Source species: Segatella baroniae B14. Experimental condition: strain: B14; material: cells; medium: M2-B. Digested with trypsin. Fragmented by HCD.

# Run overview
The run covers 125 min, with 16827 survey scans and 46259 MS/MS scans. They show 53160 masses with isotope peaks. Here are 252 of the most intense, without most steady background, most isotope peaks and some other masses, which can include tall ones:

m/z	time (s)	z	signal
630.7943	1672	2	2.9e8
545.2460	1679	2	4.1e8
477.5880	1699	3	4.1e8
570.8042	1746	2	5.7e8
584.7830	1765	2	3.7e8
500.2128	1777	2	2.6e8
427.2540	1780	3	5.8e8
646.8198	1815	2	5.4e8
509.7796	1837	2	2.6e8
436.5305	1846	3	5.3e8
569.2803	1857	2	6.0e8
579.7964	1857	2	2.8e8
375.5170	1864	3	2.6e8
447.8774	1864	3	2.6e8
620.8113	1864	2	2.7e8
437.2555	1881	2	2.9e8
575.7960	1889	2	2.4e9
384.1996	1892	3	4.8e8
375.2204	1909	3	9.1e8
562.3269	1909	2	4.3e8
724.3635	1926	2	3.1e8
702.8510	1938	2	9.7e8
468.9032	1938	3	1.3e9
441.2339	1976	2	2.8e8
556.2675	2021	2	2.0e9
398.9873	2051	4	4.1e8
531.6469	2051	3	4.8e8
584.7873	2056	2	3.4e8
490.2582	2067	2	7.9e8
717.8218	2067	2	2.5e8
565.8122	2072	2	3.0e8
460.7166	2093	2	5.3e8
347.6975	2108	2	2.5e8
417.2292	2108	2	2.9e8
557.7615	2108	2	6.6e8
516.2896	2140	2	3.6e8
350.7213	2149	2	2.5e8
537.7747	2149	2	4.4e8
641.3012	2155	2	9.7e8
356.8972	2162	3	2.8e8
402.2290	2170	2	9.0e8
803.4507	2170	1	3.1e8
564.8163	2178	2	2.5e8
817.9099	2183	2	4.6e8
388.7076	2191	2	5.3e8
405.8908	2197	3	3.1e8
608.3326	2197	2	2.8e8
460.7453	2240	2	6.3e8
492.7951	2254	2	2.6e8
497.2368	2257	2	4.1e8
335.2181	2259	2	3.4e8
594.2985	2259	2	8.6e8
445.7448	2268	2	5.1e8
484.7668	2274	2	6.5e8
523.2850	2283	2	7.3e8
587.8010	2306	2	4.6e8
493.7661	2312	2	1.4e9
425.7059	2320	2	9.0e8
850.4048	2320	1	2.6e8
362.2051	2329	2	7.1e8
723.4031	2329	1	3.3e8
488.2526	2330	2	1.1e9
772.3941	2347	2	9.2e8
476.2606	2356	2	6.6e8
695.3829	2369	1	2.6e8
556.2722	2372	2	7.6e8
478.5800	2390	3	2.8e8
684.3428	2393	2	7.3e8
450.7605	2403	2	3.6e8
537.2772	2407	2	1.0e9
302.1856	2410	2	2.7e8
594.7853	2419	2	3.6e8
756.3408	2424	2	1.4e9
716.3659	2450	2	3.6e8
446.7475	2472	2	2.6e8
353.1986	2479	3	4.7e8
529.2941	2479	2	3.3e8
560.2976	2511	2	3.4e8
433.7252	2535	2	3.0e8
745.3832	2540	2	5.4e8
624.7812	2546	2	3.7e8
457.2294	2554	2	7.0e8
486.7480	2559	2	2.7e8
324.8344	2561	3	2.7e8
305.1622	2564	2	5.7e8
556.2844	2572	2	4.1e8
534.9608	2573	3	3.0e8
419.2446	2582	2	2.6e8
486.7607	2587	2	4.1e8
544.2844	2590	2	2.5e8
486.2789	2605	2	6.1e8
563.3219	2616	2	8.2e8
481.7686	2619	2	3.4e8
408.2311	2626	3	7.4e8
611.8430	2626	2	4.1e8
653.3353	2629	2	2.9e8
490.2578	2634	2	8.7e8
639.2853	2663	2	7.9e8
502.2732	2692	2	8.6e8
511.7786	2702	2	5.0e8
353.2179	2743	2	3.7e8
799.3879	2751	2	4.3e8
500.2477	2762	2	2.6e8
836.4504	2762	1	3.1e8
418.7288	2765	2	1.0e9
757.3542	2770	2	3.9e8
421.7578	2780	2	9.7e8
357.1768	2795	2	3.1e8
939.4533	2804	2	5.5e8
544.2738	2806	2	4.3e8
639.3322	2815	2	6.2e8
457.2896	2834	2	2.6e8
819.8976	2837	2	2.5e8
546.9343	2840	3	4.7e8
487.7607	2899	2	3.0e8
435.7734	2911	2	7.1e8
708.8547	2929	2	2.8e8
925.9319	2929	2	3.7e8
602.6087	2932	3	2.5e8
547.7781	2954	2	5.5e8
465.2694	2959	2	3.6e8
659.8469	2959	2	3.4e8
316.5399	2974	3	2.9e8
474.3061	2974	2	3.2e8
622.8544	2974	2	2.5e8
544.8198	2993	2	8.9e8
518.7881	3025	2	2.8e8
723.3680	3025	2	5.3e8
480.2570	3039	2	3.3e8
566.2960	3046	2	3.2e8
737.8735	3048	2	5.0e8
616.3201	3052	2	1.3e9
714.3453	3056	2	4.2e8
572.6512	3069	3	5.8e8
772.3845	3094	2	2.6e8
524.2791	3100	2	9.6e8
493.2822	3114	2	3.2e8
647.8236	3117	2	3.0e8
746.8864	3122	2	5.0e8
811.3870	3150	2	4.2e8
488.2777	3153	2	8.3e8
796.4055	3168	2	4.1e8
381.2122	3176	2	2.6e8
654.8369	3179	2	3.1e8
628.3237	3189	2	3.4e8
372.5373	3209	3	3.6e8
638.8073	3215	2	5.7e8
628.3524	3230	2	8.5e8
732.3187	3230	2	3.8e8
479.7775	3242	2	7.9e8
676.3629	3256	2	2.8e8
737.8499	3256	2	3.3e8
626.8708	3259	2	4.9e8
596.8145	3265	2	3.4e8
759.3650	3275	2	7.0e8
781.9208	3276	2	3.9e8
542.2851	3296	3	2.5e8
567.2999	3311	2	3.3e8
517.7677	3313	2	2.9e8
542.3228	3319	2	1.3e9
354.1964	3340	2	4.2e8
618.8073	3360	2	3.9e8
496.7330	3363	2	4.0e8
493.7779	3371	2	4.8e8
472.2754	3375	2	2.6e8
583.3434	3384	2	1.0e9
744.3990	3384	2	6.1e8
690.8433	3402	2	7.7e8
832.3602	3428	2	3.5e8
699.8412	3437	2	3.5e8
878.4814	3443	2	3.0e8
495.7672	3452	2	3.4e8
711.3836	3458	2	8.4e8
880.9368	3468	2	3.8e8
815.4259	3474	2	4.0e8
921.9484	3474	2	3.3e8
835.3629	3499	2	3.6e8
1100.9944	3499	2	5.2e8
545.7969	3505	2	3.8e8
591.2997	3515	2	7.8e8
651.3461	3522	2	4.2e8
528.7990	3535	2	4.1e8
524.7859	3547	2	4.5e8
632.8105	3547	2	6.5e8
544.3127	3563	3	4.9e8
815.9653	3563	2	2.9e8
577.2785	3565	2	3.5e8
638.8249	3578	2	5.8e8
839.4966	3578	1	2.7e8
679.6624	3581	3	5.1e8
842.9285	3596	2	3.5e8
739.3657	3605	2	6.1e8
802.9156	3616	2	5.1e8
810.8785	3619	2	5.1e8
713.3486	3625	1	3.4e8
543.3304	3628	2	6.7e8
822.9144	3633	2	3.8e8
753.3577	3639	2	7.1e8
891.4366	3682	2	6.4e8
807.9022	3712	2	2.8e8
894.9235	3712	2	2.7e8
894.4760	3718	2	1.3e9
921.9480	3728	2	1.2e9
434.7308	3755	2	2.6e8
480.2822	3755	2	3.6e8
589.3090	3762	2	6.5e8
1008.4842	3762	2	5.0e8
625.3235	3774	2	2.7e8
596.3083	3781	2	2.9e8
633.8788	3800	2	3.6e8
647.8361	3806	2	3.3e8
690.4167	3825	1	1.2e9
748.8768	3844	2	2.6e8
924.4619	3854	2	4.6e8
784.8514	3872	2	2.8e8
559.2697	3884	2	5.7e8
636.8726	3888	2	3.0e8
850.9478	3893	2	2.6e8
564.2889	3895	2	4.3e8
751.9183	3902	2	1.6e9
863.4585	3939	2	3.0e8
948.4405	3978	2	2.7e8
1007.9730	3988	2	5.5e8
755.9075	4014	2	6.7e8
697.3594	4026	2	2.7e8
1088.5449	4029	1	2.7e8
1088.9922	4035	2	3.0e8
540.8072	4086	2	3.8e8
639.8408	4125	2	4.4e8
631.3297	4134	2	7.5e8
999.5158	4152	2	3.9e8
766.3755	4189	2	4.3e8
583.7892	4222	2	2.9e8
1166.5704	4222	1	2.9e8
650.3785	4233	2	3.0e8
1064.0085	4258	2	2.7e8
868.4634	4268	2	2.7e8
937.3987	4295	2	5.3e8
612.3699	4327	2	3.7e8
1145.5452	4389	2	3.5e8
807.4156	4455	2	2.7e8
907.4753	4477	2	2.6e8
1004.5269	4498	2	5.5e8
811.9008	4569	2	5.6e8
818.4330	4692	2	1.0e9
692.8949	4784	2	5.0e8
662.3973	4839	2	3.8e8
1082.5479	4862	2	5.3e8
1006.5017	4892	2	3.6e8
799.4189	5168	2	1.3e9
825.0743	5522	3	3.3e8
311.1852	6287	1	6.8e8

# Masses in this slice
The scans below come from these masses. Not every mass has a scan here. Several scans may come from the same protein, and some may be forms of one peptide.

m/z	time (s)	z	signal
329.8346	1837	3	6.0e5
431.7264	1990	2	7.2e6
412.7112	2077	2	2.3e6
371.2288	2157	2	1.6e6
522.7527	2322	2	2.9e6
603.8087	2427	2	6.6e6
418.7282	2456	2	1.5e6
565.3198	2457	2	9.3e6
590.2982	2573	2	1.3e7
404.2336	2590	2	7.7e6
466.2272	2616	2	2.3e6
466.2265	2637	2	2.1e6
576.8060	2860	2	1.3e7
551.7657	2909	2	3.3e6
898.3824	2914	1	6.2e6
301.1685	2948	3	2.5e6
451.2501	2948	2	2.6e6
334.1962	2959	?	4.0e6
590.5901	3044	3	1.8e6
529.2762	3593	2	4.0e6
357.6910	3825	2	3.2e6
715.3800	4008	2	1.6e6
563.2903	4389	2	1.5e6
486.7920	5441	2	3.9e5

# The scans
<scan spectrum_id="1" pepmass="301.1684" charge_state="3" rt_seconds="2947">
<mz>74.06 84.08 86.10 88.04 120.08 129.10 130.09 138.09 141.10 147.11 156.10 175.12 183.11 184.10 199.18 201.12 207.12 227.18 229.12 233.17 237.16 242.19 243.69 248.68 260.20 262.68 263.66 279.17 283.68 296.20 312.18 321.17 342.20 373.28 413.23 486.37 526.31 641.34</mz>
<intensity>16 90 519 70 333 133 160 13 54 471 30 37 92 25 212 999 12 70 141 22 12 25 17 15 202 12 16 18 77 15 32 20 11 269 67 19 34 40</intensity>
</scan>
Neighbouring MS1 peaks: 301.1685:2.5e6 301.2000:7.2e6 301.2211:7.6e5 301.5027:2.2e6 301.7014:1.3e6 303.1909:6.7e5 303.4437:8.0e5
Leading candidate: FLDLTHR (high)
Source protein: Protein SamA (PBR_2245, D8DV60, Segatella baroniae)
Annotated peaks: {"86.10": "immonium L/I", "120.08": "immonium F", "88.04": "immonium D", "413.23": "y(3)", "641.34": "y(5)", "175.12": "y(1)", "526.31": "y(4)", "312.18": "y(2)", "233.17": "a(2)", "321.17": "y(5)^2", "263.66": "y(4)^2", "74.06": "immonium T", "207.12": "y(3)^2", "342.20": "internal LDL"}

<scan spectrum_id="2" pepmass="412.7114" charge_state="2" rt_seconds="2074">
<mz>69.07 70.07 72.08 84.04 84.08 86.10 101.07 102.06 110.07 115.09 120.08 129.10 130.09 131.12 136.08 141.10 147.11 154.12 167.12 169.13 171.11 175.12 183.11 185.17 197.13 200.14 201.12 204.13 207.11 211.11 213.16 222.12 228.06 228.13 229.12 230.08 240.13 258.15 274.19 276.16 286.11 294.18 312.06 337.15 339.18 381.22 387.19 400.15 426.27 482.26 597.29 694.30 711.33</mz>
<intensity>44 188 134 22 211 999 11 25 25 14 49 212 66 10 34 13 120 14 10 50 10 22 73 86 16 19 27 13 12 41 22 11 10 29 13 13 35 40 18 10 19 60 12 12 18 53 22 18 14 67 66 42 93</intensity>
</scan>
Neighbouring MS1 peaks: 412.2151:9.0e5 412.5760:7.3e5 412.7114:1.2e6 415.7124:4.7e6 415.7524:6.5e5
Leading candidate: LNDTSFK (high)
Source protein: Uncharacterized protein (PBR_2663, D8DX40, Segatella baroniae)
Annotated peaks: {"86.10": "immonium L/I", "129.10": "y(1)-H2O", "84.08": "immonium K-NH3", "147.11": "y(1)", "711.33": "y(6)", "482.26": "y(4)", "130.09": "y(1)-NH3", "597.29": "y(5)", "294.18": "y(2)", "381.22": "y(3)", "120.08": "immonium F", "694.30": "y(6)-NH3", "211.11": "b(2)-NH3", "228.13": "b(2)", "200.14": "a(2)", "230.08": "internal ND"}

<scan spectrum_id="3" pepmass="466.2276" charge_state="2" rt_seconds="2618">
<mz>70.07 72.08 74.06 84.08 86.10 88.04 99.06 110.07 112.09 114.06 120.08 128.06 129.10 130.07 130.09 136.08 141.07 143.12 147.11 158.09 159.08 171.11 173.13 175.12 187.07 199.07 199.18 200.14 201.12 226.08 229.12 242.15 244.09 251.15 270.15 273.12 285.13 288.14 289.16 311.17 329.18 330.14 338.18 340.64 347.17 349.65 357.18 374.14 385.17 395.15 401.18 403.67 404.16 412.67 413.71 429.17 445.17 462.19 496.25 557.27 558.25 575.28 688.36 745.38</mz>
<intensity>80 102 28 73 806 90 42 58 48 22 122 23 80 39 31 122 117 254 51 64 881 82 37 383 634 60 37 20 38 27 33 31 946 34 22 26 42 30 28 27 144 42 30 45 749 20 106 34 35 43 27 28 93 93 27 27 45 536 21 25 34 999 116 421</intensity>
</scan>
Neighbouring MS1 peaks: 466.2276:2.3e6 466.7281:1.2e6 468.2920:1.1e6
Leading candidate: DAGLLDGDR (high)
Source protein: Protein SamA (PBR_2245, D8DV60, Segatella baroniae)
Annotated peaks: {"575.28": "y(5)", "244.09": "b(3)", "159.08": "a(2)", "86.10": "immonium L/I", "347.17": "y(3)", "187.07": "b(2)", "462.19": "y(4)", "745.38": "y(7)", "175.12": "y(1)", "143.12": "internal GL-CO", "329.18": "a(4)", "688.36": "y(6)", "357.18": "b(4)", "88.04": "a(1)", "171.11": "internal GL", "158.09": "y(1)-NH3", "112.09": "immonium R-NH3", "445.17": "y(4)-NH3", "330.14": "y(3)-NH3", "201.12": "internal LD-CO", "558.25": "y(5)-NH3", "229.12": "internal LD", "242.15": "internal AGL", "288.14": "y(5)^2", "226.08": "b(3)-H2O", "273.12": "y(2)-NH3", "557.27": "y(5)-H2O"}

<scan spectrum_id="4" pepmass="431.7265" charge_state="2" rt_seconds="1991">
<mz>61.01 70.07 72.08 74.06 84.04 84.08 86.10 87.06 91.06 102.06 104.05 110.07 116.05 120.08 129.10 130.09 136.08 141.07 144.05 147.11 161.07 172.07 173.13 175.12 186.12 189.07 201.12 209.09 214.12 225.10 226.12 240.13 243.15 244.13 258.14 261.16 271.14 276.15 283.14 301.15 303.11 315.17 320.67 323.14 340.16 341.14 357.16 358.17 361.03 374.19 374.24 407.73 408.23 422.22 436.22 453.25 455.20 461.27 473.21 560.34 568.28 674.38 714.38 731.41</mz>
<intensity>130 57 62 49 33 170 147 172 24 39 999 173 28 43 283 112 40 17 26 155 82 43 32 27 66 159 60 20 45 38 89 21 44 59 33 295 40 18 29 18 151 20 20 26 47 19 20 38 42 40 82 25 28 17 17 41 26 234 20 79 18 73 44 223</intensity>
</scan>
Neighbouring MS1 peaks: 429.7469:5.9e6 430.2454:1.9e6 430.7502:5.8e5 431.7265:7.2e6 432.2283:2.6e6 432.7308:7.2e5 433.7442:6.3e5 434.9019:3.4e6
Leading candidate: MGNVSINK (high)
Source protein: Lipoprotein (PBR_2863, D8DTB0, Segatella baroniae)
Annotated peaks: {"104.05": "immonium M", "261.16": "y(2)", "129.10": "y(1)-H2O", "461.27": "y(4)", "731.41": "y(7)", "87.06": "immonium N", "84.08": "immonium K-NH3", "189.07": "b(2)", "147.11": "y(1)", "303.11": "b(3)", "86.10": "immonium L/I", "130.09": "y(1)-NH3", "374.24": "y(3)", "161.07": "a(2)", "560.34": "y(5)", "674.38": "y(6)", "186.12": "internal NV-CO", "72.08": "immonium V", "201.12": "internal SI", "244.13": "y(2)-NH3", "214.12": "internal NV", "714.38": "y(7)-NH3", "243.15": "y(2)-H2O", "172.07": "internal GN", "271.14": "internal GNV", "173.13": "internal SI-CO", "283.14": "internal NVS-H2O", "315.17": "internal SIN", "301.15": "internal NVS"}

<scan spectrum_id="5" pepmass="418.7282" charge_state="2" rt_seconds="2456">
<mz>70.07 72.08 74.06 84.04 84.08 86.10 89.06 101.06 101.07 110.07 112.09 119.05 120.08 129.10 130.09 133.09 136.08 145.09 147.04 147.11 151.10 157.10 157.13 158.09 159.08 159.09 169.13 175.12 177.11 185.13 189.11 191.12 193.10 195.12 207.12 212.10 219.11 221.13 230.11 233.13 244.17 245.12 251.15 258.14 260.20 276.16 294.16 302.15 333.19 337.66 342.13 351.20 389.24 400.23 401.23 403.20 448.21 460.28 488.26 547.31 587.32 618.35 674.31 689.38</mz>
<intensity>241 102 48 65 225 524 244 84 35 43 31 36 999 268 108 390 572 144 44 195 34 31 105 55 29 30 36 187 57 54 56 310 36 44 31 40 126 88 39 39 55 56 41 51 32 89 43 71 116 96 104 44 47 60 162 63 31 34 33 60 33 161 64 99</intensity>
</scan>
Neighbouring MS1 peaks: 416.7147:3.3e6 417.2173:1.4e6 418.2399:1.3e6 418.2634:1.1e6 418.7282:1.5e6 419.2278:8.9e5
Leading candidate: FAASALEK (high)
Source protein: UDP-N-acetylmuramoyl-tripeptide--D-alanyl-D-alanine ligase (murF, D8DU74, Segatella baroniae)
Annotated peaks: {"120.08": "immonium F", "86.10": "immonium L/I", "191.12": "a(2)", "129.10": "y(1)-H2O", "84.08": "immonium K-NH3", "147.11": "y(1)", "618.35": "y(6)", "219.11": "b(2)", "130.09": "y(1)-NH3", "689.38": "y(7)", "84.04": "immonium E-H2O", "547.31": "y(5)", "258.14": "y(2)-H2O", "389.24": "y(3)", "212.10": "internal AAS-H2O", "230.11": "internal AAS", "460.28": "y(4)"}

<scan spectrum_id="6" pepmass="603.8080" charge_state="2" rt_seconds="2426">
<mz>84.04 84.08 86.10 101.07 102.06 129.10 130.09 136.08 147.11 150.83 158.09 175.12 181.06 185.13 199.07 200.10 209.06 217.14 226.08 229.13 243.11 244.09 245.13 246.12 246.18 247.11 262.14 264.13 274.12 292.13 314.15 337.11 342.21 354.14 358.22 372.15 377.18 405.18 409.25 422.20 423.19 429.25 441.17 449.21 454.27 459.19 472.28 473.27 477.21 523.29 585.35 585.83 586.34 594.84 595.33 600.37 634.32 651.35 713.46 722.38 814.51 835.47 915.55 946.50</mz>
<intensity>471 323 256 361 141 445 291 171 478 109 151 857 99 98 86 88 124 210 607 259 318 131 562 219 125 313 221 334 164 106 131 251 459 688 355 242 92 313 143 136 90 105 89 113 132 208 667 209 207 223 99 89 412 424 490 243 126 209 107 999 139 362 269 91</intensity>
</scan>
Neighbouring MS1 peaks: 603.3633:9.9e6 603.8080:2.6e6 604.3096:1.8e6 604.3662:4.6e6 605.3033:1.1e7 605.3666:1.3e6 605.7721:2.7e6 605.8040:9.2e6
Leading candidate: ENQIAQNYVK (high)
Source protein: Uncharacterized protein (PBR_2663, D8DX40, Segatella baroniae)
Annotated peaks: {"722.38": "y(6)", "354.14": "b(3)-H2O", "226.08": "b(2)-H2O", "147.11": "y(1)", "84.04": "immonium E-H2O", "129.10": "y(1)-H2O", "835.47": "y(7)", "101.07": "immonium Q", "84.08": "immonium K-NH3", "130.09": "y(1)-NH3", "86.10": "immonium L/I", "372.15": "b(3)", "523.29": "y(4)", "651.35": "y(5)", "477.21": "internal AQNY", "136.08": "immonium Y", "409.25": "y(3)", "102.06": "a(1)", "314.15": "internal AQN", "244.09": "b(2)", "634.32": "y(5)-NH3", "246.18": "y(2)", "377.18": "internal NYV", "946.50": "y(8)-NH3"}
Probable co-eluting peptide: QYTTIKPLDK (2+, m/z 603.84): y(2) 262.14, b(2) 292.13, y(4) 472.28, y(5) 600.37, y(6) 713.46, y(7) 814.51, y(8) 915.55

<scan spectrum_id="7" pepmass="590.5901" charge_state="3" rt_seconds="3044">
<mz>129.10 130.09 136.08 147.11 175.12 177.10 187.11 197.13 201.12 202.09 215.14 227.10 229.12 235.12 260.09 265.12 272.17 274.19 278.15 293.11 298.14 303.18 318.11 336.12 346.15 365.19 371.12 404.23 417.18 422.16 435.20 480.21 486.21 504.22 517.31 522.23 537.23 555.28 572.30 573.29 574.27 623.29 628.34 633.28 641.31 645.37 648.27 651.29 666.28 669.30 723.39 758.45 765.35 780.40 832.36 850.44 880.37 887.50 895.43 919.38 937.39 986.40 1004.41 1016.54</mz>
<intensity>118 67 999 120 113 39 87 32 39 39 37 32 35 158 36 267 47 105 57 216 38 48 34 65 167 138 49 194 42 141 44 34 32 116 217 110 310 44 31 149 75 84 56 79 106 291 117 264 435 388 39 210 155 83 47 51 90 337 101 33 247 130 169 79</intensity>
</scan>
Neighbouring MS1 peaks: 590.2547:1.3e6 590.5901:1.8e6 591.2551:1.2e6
Leading candidate: HPEASFYGDVEGDSMK isolated at M+1 (high)
Source protein: Protein SamA (PBR_2245, D8DV60, Segatella baroniae)
Annotated peaks: {"136.08": "immonium Y", "666.28": "y(6)", "669.30": "b(6)", "537.23": "y(5)", "651.29": "b(6)-H2O", "937.39": "y(9)", "1004.41": "b(9)", "346.15": "b(3)-H2O", "235.12": "b(2)", "765.35": "y(7)", "365.19": "y(3)", "986.40": "b(9)-H2O", "147.11": "y(1)", "129.10": "y(1)-H2O", "648.27": "y(6)-H2O", "504.22": "b(5)-H2O", "522.23": "b(5)", "641.31": "a(6)", "880.37": "y(8)", "130.09": "y(1)-NH3", "336.12": "internal YGD", "278.15": "y(2)", "832.36": "b(7)", "435.20": "b(4)", "417.18": "b(4)-H2O", "201.12": "internal VE-CO", "298.14": "internal PEA", "260.09": "internal GDS", "229.12": "internal VE", "480.21": "y(4)", "919.38": "y(9)-H2O", "227.10": "internal PE"}

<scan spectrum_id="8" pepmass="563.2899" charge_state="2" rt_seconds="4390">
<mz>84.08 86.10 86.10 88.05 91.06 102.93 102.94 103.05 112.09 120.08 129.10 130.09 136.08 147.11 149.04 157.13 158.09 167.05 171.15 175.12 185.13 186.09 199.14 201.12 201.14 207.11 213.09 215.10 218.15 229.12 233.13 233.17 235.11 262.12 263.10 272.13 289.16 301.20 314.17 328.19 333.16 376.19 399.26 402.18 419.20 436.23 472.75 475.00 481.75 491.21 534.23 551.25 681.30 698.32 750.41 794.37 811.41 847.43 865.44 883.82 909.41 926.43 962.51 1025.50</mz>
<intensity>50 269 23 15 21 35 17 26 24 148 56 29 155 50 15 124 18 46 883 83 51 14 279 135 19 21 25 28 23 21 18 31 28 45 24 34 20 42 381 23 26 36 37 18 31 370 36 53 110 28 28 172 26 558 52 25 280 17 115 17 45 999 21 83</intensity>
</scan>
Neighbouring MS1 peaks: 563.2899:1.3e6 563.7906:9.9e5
Leading candidate: VVDIFDFNR isolated at M+1 (high)
Source protein: Uncharacterized protein (PBR_2663, D8DX40, Segatella baroniae)
Annotated peaks: {"926.43": "y(7)", "171.15": "a(2)", "698.32": "y(5)", "314.17": "b(3)", "436.23": "y(3)", "811.41": "y(6)", "199.14": "b(2)", "86.10": "immonium L/I", "551.25": "y(4)", "120.08": "immonium F", "201.12": "internal DI-CO", "175.12": "y(1)", "1025.50": "y(8)", "262.12": "internal FN", "909.41": "y(7)-NH3", "376.19": "internal DIF", "272.13": "y(2)-NH3", "419.20": "y(3)-NH3", "235.11": "internal FD-CO", "534.23": "y(4)-NH3", "491.21": "internal DIFD", "215.10": "internal VD", "681.30": "y(5)-NH3", "794.37": "y(6)-NH3", "112.09": "immonium R-NH3", "263.10": "internal FD", "328.19": "internal VDI", "229.12": "internal DI", "289.16": "y(2)", "158.09": "y(1)-NH3"}

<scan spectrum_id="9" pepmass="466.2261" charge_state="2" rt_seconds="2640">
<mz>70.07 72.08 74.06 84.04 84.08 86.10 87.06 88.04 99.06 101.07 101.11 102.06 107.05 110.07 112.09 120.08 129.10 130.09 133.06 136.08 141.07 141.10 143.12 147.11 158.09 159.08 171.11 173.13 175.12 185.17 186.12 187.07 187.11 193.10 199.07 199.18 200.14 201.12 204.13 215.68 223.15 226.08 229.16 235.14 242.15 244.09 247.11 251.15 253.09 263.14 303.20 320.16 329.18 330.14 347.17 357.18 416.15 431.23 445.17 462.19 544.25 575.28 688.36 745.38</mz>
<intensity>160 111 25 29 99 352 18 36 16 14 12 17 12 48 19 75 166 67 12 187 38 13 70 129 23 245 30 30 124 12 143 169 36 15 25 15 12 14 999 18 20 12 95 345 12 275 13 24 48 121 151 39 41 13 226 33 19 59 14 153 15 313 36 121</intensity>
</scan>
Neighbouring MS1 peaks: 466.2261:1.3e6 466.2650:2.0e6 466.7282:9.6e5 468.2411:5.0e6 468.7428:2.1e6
Same precursor as scan 3 and at about the same time. Recurring here: scan 3's b(3), b(4), y(1), y(3), y(4), y(5), y(6) and y(7).
Leading candidate: DAGLLDGDR (high)
Source protein: Protein SamA (PBR_2245, D8DV60, Segatella baroniae)
Annotated peaks: {"86.10": "immonium L/I", "575.28": "y(5)", "244.09": "b(3)", "159.08": "a(2)", "347.17": "y(3)", "187.07": "b(2)", "462.19": "y(4)", "175.12": "y(1)", "745.38": "y(7)", "329.18": "a(4)", "88.04": "a(1)", "688.36": "y(6)", "357.18": "b(4)", "158.09": "y(1)-NH3", "112.09": "immonium R-NH3", "445.17": "y(4)-NH3", "330.14": "y(3)-NH3", "242.15": "internal AGL", "226.08": "b(3)-H2O"}

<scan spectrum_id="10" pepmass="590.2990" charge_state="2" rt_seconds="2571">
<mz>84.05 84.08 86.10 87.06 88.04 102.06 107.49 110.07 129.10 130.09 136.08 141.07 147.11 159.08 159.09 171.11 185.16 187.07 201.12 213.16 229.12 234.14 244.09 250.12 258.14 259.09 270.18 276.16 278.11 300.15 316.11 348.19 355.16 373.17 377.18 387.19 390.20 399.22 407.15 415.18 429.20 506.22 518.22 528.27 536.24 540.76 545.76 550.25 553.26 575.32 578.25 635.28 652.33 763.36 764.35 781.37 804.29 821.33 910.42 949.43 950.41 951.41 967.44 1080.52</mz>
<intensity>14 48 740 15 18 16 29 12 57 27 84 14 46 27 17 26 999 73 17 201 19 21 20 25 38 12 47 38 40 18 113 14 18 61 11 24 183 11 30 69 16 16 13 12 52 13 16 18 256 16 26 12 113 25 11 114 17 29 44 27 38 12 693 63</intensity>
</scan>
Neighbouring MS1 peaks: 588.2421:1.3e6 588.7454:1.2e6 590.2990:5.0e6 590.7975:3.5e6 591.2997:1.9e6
Leading candidate: VIGEEVYNEK (high)
Source protein: Uncharacterized protein (PBR_2663, D8DX40, Segatella baroniae)
Annotated peaks: {"185.16": "a(2)", "86.10": "immonium L/I", "967.44": "y(8)", "553.26": "y(4)", "213.16": "b(2)", "390.20": "y(3)", "781.37": "y(6)", "316.11": "internal GEE", "652.33": "y(5)", "136.08": "immonium Y", "187.07": "internal GE", "415.18": "internal GEEV", "1080.52": "y(9)", "373.17": "y(3)-NH3", "129.10": "y(1)-H2O", "536.24": "y(4)-NH3", "84.08": "immonium K-NH3", "270.18": "b(3)", "147.11": "y(1)", "910.42": "y(7)", "278.11": "internal YN", "276.16": "y(2)", "950.41": "y(8)-NH3", "258.14": "y(2)-H2O", "407.15": "internal YNE", "159.08": "internal GE-CO", "130.09": "y(1)-NH3", "949.43": "y(8)-H2O", "171.11": "internal IG", "763.36": "y(6)-H2O", "250.12": "internal YN-CO", "244.09": "internal NE", "229.12": "internal EV", "300.15": "internal IGE", "201.12": "internal EV-CO", "429.20": "internal IGEE", "102.06": "immonium E", "506.22": "internal EVYN", "87.06": "immonium N", "84.05": "immonium E-H2O", "540.76": "y(9)^2", "259.09": "internal EE", "528.27": "b(5)", "399.22": "b(4)", "764.35": "y(6)-NH3", "377.18": "internal VYN"}

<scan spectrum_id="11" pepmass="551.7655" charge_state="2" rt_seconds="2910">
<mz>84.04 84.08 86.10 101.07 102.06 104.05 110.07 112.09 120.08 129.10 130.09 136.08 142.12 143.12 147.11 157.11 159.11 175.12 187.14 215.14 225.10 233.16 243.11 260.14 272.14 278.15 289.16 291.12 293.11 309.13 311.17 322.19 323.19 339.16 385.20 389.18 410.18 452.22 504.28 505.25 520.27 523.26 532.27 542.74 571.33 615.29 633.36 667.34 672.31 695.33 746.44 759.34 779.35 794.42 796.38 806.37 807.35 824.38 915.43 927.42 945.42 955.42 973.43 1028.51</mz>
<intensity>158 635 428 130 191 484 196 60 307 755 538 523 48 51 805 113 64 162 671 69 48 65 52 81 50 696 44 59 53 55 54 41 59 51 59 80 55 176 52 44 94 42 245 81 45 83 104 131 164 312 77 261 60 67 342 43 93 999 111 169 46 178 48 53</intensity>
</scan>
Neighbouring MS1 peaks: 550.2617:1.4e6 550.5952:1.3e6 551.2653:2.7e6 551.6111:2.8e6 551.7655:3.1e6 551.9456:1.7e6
Leading candidate: no reliable match

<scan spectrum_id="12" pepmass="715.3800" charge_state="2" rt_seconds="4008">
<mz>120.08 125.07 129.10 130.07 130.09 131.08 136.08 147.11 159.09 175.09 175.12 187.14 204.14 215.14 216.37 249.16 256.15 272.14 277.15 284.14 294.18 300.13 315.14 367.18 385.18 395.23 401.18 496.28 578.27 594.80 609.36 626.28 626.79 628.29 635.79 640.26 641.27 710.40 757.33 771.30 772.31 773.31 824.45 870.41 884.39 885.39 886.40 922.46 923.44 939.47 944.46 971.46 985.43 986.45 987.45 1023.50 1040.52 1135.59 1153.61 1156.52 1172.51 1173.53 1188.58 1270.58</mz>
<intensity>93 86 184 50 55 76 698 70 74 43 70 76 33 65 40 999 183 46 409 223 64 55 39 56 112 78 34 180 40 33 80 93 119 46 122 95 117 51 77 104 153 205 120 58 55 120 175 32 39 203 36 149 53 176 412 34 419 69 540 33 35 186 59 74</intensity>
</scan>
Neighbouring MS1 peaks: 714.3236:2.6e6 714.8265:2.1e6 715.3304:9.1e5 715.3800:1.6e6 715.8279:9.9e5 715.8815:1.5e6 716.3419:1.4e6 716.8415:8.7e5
Leading candidate: YILTDNTLTTFK (high)
Source protein: UDP-N-acetylmuramoyl-tripeptide--D-alanyl-D-alanine ligase (murF, D8DU74, Segatella baroniae)
Annotated peaks: {"249.16": "a(2)", "136.08": "immonium Y", "1153.61": "y(10)", "1040.52": "y(9)", "277.15": "b(2)", "939.47": "y(8)", "129.10": "y(1)-H2O", "496.28": "y(4)", "824.45": "y(7)", "120.08": "immonium F", "609.36": "y(5)", "395.23": "y(3)", "187.14": "internal LT-CO", "147.11": "y(1)", "1135.59": "y(10)-H2O", "215.14": "internal LT", "294.18": "y(2)", "130.09": "y(1)-NH3", "710.40": "y(6)", "1023.50": "y(9)-NH3", "922.46": "y(8)-NH3"}

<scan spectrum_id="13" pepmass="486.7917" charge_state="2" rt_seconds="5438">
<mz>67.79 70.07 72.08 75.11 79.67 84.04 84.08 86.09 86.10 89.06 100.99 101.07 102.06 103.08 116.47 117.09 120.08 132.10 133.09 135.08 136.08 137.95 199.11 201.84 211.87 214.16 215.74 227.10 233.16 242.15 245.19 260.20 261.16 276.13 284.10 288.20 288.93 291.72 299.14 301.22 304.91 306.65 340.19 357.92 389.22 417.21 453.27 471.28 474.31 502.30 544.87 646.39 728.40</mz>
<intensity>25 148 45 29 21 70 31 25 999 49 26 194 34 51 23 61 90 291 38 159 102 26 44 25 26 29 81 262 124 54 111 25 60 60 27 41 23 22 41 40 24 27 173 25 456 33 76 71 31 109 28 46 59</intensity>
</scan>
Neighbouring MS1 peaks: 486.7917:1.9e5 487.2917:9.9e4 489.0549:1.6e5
Leading candidate: LFQLPELL (high)
Source protein: UDP-N-acetylmuramoyl-tripeptide--D-alanyl-D-alanine ligase (murF, D8DU74, Segatella baroniae)
Annotated peaks: {"86.10": "immonium L/I", "389.22": "b(3)", "132.10": "y(1)", "227.10": "internal PE", "101.07": "immonium Q", "340.19": "internal LPE", "70.07": "immonium P", "233.16": "a(2)", "245.19": "y(2)", "502.30": "b(4)", "120.08": "immonium F", "453.27": "y(4)-H2O", "471.28": "y(4)", "84.04": "immonium E-H2O", "276.13": "internal FQ", "261.16": "b(2)", "728.40": "b(6)", "242.15": "internal QL", "199.11": "internal PE-CO", "102.06": "immonium E", "474.31": "a(4)", "214.16": "internal QL-CO"}

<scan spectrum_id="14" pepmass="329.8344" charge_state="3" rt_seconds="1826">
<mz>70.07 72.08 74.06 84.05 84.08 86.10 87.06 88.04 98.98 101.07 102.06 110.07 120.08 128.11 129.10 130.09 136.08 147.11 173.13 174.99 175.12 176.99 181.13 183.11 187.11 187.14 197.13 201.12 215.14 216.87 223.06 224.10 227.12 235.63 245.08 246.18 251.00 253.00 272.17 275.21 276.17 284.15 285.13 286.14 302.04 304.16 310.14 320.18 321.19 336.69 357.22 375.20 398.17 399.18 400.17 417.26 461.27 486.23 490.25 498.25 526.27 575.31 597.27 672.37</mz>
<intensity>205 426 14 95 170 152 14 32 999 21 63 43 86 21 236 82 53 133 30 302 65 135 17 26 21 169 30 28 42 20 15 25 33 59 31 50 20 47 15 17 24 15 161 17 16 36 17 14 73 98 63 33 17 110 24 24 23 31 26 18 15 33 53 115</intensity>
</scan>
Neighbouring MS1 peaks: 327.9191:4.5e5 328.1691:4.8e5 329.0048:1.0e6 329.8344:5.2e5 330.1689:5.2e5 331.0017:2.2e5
Leading candidate: FHNVDEVK (high)
Source protein: UDP-N-acetylmuramoyl-tripeptide--D-alanyl-D-alanine ligase (murF, D8DU74, Segatella baroniae)
Annotated peaks: {"72.08": "immonium V", "129.10": "y(1)-H2O", "84.08": "immonium K-NH3", "285.13": "b(2)", "147.11": "y(1)", "399.18": "b(3)", "84.05": "immonium E-H2O", "120.08": "immonium F", "130.09": "y(1)-NH3", "102.06": "immonium E", "357.22": "y(3)-H2O", "246.18": "y(2)", "110.07": "immonium H", "88.04": "immonium D", "490.25": "y(4)", "498.25": "b(4)", "87.06": "immonium N", "74.06": "y(1)^2"}

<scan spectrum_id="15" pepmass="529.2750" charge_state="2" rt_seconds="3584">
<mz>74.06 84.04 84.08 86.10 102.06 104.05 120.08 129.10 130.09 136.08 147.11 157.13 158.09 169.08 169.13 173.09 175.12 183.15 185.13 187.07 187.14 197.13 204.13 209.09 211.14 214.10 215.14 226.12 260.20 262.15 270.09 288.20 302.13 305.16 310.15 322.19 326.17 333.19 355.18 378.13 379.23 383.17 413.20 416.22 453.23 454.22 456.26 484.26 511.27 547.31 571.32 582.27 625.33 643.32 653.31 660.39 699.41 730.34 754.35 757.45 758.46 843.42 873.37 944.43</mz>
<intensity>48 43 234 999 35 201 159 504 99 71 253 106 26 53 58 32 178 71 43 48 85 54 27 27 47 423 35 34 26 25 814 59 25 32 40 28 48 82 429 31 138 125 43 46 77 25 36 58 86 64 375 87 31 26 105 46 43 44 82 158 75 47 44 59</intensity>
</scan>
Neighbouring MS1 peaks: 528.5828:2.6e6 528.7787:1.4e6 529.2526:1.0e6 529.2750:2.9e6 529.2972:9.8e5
Leading candidate: unassigned

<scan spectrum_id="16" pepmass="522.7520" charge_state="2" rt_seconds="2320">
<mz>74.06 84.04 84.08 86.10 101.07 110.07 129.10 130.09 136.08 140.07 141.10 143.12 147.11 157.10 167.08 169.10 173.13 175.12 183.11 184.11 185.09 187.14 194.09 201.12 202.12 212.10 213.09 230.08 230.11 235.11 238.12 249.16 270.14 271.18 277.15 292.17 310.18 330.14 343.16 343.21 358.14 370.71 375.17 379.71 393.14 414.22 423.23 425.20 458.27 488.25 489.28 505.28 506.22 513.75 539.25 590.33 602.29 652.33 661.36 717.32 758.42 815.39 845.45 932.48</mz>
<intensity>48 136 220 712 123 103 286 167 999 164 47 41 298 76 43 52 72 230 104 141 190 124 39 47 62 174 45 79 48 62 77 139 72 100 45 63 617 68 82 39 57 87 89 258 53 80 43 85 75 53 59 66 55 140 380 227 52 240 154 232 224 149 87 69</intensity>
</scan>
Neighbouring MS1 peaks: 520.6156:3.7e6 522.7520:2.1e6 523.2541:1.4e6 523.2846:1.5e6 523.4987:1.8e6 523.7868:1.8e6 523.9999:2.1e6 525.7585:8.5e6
Leading candidate: QTYINDYK (high)
Source protein: Uncharacterized protein (PBR_2663, D8DX40, Segatella baroniae)
Annotated peaks: {"136.08": "immonium Y", "86.10": "immonium L/I", "310.18": "y(2)", "539.25": "y(4)", "147.11": "y(1)", "129.10": "y(1)-H2O", "652.33": "y(5)", "717.32": "b(6)-H2O", "84.08": "immonium K-NH3", "212.10": "b(2)-H2O", "130.09": "y(1)-NH3", "815.39": "y(6)", "513.75": "p-H2O^2", "249.16": "internal YI-CO", "84.04": "immonium Q-NH3", "101.07": "a(1)", "375.17": "b(3)-H2O", "425.20": "y(3)", "343.16": "internal IND", "230.08": "internal ND", "292.17": "y(2)-H2O", "202.12": "a(2)", "488.25": "b(4)-H2O", "602.29": "b(5)-H2O", "230.11": "b(2)", "74.06": "immonium T", "213.09": "b(2)-NH3", "277.15": "internal YI"}
Probable co-eluting peptide: LSSPATLNSR (2+, m/z 523.29): y(1) 175.12, b(2) 201.12, y(4) 489.28, y(5) 590.33, y(6) 661.36, y(7) 758.42, y(8) 845.45, y(9) 932.48

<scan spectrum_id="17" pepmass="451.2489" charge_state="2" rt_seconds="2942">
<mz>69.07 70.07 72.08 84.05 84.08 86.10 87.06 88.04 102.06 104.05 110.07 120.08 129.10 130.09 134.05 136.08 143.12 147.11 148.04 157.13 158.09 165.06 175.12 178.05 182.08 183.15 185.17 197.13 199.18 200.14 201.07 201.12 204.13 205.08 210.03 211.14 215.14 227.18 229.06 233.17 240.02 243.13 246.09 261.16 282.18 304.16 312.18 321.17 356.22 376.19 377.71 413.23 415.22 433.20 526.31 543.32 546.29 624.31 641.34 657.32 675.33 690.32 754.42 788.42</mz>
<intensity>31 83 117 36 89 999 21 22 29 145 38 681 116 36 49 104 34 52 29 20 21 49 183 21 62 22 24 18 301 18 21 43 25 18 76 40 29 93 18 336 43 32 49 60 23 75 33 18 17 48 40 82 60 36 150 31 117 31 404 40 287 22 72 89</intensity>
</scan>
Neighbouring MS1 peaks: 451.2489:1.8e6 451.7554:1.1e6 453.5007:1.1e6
Same neutral mass as scan 1, in a different charge state and at about the same time. Shared peaks include scan 1's y(1), y(2), y(3), y(4), y(5) and y(5)^2.
Leading candidate: FLDLTHR (high)
Source protein: Protein SamA (PBR_2245, D8DV60, Segatella baroniae)
Annotated peaks: {"86.10": "immonium L/I", "120.08": "immonium F", "641.34": "y(5)", "233.17": "a(2)", "175.12": "y(1)", "526.31": "y(4)", "413.23": "y(3)", "754.42": "y(6)", "261.16": "b(2)", "376.19": "b(3)", "377.71": "y(6)^2", "110.07": "immonium H", "312.18": "y(2)", "624.31": "y(5)-NH3", "215.14": "internal LT", "88.04": "immonium D", "158.09": "y(1)-NH3", "321.17": "y(5)^2", "197.13": "internal LT-H2O"}

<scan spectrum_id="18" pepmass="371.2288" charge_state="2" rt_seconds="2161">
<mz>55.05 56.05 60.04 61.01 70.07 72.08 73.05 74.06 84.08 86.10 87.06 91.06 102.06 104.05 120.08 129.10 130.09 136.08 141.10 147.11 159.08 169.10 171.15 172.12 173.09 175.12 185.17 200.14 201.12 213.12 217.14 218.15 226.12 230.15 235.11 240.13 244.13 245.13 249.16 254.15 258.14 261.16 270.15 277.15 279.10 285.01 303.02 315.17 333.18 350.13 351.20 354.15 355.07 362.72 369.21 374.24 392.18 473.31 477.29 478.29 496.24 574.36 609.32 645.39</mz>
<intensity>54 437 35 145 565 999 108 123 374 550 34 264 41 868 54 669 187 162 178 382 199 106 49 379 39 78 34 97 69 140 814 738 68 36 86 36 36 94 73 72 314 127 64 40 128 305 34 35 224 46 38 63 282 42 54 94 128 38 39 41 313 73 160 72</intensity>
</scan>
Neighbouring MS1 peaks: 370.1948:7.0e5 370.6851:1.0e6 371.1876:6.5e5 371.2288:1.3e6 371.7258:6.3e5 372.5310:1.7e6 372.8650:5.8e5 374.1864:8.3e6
Leading candidate: no confident match

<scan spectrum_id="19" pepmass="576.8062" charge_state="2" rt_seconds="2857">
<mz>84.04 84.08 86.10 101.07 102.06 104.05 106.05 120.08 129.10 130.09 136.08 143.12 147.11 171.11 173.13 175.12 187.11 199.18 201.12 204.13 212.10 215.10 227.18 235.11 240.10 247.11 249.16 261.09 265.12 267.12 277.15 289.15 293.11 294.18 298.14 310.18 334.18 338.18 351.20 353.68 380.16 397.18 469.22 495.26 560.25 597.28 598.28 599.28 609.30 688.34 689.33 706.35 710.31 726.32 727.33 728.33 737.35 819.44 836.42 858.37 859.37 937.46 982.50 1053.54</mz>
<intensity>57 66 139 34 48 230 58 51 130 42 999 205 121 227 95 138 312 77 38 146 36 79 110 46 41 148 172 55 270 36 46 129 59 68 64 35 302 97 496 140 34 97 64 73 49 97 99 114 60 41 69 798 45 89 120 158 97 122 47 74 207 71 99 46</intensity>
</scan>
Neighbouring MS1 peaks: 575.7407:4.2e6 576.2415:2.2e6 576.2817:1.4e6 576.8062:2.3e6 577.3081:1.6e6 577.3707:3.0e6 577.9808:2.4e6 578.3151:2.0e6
Leading candidate: VAYLPNGQYK (high)
Source protein: Uncharacterized protein (PBR_2663, D8DX40, Segatella baroniae)
Annotated peaks: {"136.08": "immonium Y", "706.35": "y(6)", "334.18": "b(3)", "171.11": "b(2)", "143.12": "a(2)", "249.16": "internal YL-CO", "353.68": "y(6)^2", "86.10": "immonium L/I", "129.10": "y(1)-H2O", "819.44": "y(7)", "147.11": "y(1)", "982.50": "y(8)", "397.18": "internal PNGQ", "495.26": "y(4)", "689.33": "y(6)-NH3", "84.08": "immonium K-NH3", "609.30": "y(5)", "84.04": "immonium Q-NH3", "560.25": "internal PNGQY", "235.11": "internal AY", "1053.54": "y(9)", "277.15": "internal YL", "130.09": "y(1)-NH3", "212.10": "internal PN", "310.18": "y(2)", "101.07": "immonium Q"}

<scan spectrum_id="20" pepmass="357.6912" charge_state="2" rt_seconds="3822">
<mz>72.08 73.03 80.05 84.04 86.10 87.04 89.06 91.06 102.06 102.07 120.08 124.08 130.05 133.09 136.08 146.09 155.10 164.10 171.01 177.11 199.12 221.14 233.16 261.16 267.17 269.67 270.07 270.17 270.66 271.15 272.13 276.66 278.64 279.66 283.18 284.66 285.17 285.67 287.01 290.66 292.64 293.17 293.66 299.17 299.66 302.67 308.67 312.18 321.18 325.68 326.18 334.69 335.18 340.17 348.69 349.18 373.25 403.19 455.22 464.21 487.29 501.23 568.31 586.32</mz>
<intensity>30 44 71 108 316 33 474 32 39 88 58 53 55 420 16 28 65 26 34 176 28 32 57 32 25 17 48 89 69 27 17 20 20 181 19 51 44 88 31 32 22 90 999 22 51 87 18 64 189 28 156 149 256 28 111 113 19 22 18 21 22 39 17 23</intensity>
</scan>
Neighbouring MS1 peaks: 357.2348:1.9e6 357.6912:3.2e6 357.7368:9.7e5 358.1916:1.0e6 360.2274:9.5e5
Leading candidate: unidentified

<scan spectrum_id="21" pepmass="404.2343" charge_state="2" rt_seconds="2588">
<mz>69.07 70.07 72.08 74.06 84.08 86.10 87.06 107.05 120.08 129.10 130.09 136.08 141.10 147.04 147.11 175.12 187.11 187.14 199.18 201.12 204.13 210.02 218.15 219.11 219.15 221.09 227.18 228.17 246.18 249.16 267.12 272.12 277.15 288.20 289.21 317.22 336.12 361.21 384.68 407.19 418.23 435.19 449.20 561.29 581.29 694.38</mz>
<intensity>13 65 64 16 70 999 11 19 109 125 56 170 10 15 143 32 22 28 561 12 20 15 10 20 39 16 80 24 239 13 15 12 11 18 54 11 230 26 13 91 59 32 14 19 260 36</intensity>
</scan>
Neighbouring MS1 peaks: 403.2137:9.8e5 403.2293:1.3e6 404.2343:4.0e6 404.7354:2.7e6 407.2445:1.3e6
Leading candidate: LIYGDVK (fairly high)
Source protein: Uncharacterized protein (PBR_2663, D8DX40, Segatella baroniae)
Annotated peaks: {"86.10": "immonium L/I", "199.18": "a(2)", "581.29": "y(5)", "246.18": "y(2)", "336.12": "internal YGD", "136.08": "immonium Y", "147.11": "y(1)", "129.10": "y(1)-H2O", "227.18": "b(2)", "84.08": "immonium K-NH3", "72.08": "immonium V", "418.23": "y(4)", "130.09": "y(1)-NH3", "694.38": "y(6)", "435.19": "internal YGDV", "361.21": "y(3)", "228.17": "y(2)-H2O", "221.09": "internal YG", "449.20": "internal IYGD", "249.16": "internal IY-CO", "272.12": "internal GDV", "277.15": "internal IY"}

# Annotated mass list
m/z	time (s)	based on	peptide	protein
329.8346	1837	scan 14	FHNVDEVK	murF
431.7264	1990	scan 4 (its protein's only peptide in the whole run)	MGNVSINK	Lipoprotein (D8DTB0) (rests on one peptide)
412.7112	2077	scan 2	LNDTSFK	Uncharacterized protein (D8DX40)
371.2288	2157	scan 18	unlabelled	-
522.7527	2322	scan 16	QTYINDYK	Uncharacterized protein (D8DX40)
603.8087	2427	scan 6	ENQIAQNYVK	Uncharacterized protein (D8DX40)
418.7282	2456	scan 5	FAASALEK	murF
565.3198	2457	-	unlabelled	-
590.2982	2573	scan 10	VIGEEVYNEK	Uncharacterized protein (D8DX40)
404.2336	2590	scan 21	LIYGDVK	Uncharacterized protein (D8DX40)
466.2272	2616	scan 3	DAGLLDGDR	Protein SamA (D8DV60)
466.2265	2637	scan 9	DAGLLDGDR	Protein SamA (D8DV60)
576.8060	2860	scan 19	VAYLPNGQYK	Uncharacterized protein (D8DX40)
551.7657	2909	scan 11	unlabelled	-
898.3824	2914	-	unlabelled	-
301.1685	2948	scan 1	FLDLTHR	Protein SamA (D8DV60)
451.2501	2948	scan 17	FLDLTHR	Protein SamA (D8DV60)
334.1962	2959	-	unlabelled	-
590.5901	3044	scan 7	HPEASFYGDVEGDSMK isolated at M+1	Protein SamA (D8DV60)
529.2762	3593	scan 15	unlabelled	-
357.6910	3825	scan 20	unlabelled	-
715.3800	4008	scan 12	YILTDNTLTTFK	murF
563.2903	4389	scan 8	VVDIFDFNR isolated at M+1	Uncharacterized protein (D8DX40)
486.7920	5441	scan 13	LFQLPELL	murF

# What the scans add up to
- Scans 1, 3, 7, 9 and 17: 3 peptides of Protein SamA (PBR_2245, D8DV60, Segatella baroniae). These scans cover residues 47-71 and 98-104 of its 145 residues.
- Scans 2, 6, 8, 10, 16, 19 and 21: 7 peptides of Uncharacterized protein (PBR_2663, D8DX40, Segatella baroniae). These scans cover residues 77-86, 92-100, 114-121, 130-139, 180-193 and 202-211 of its 243 residues.
- Scans 5, 12, 13 and 14: 4 peptides of UDP-N-acetylmuramoyl-tripeptide--D-alanyl-D-alanine ligase (murF, D8DU74, Segatella baroniae). These scans cover residues 42-49, 69-80, 397-404 and 427-434 of its 434 residues.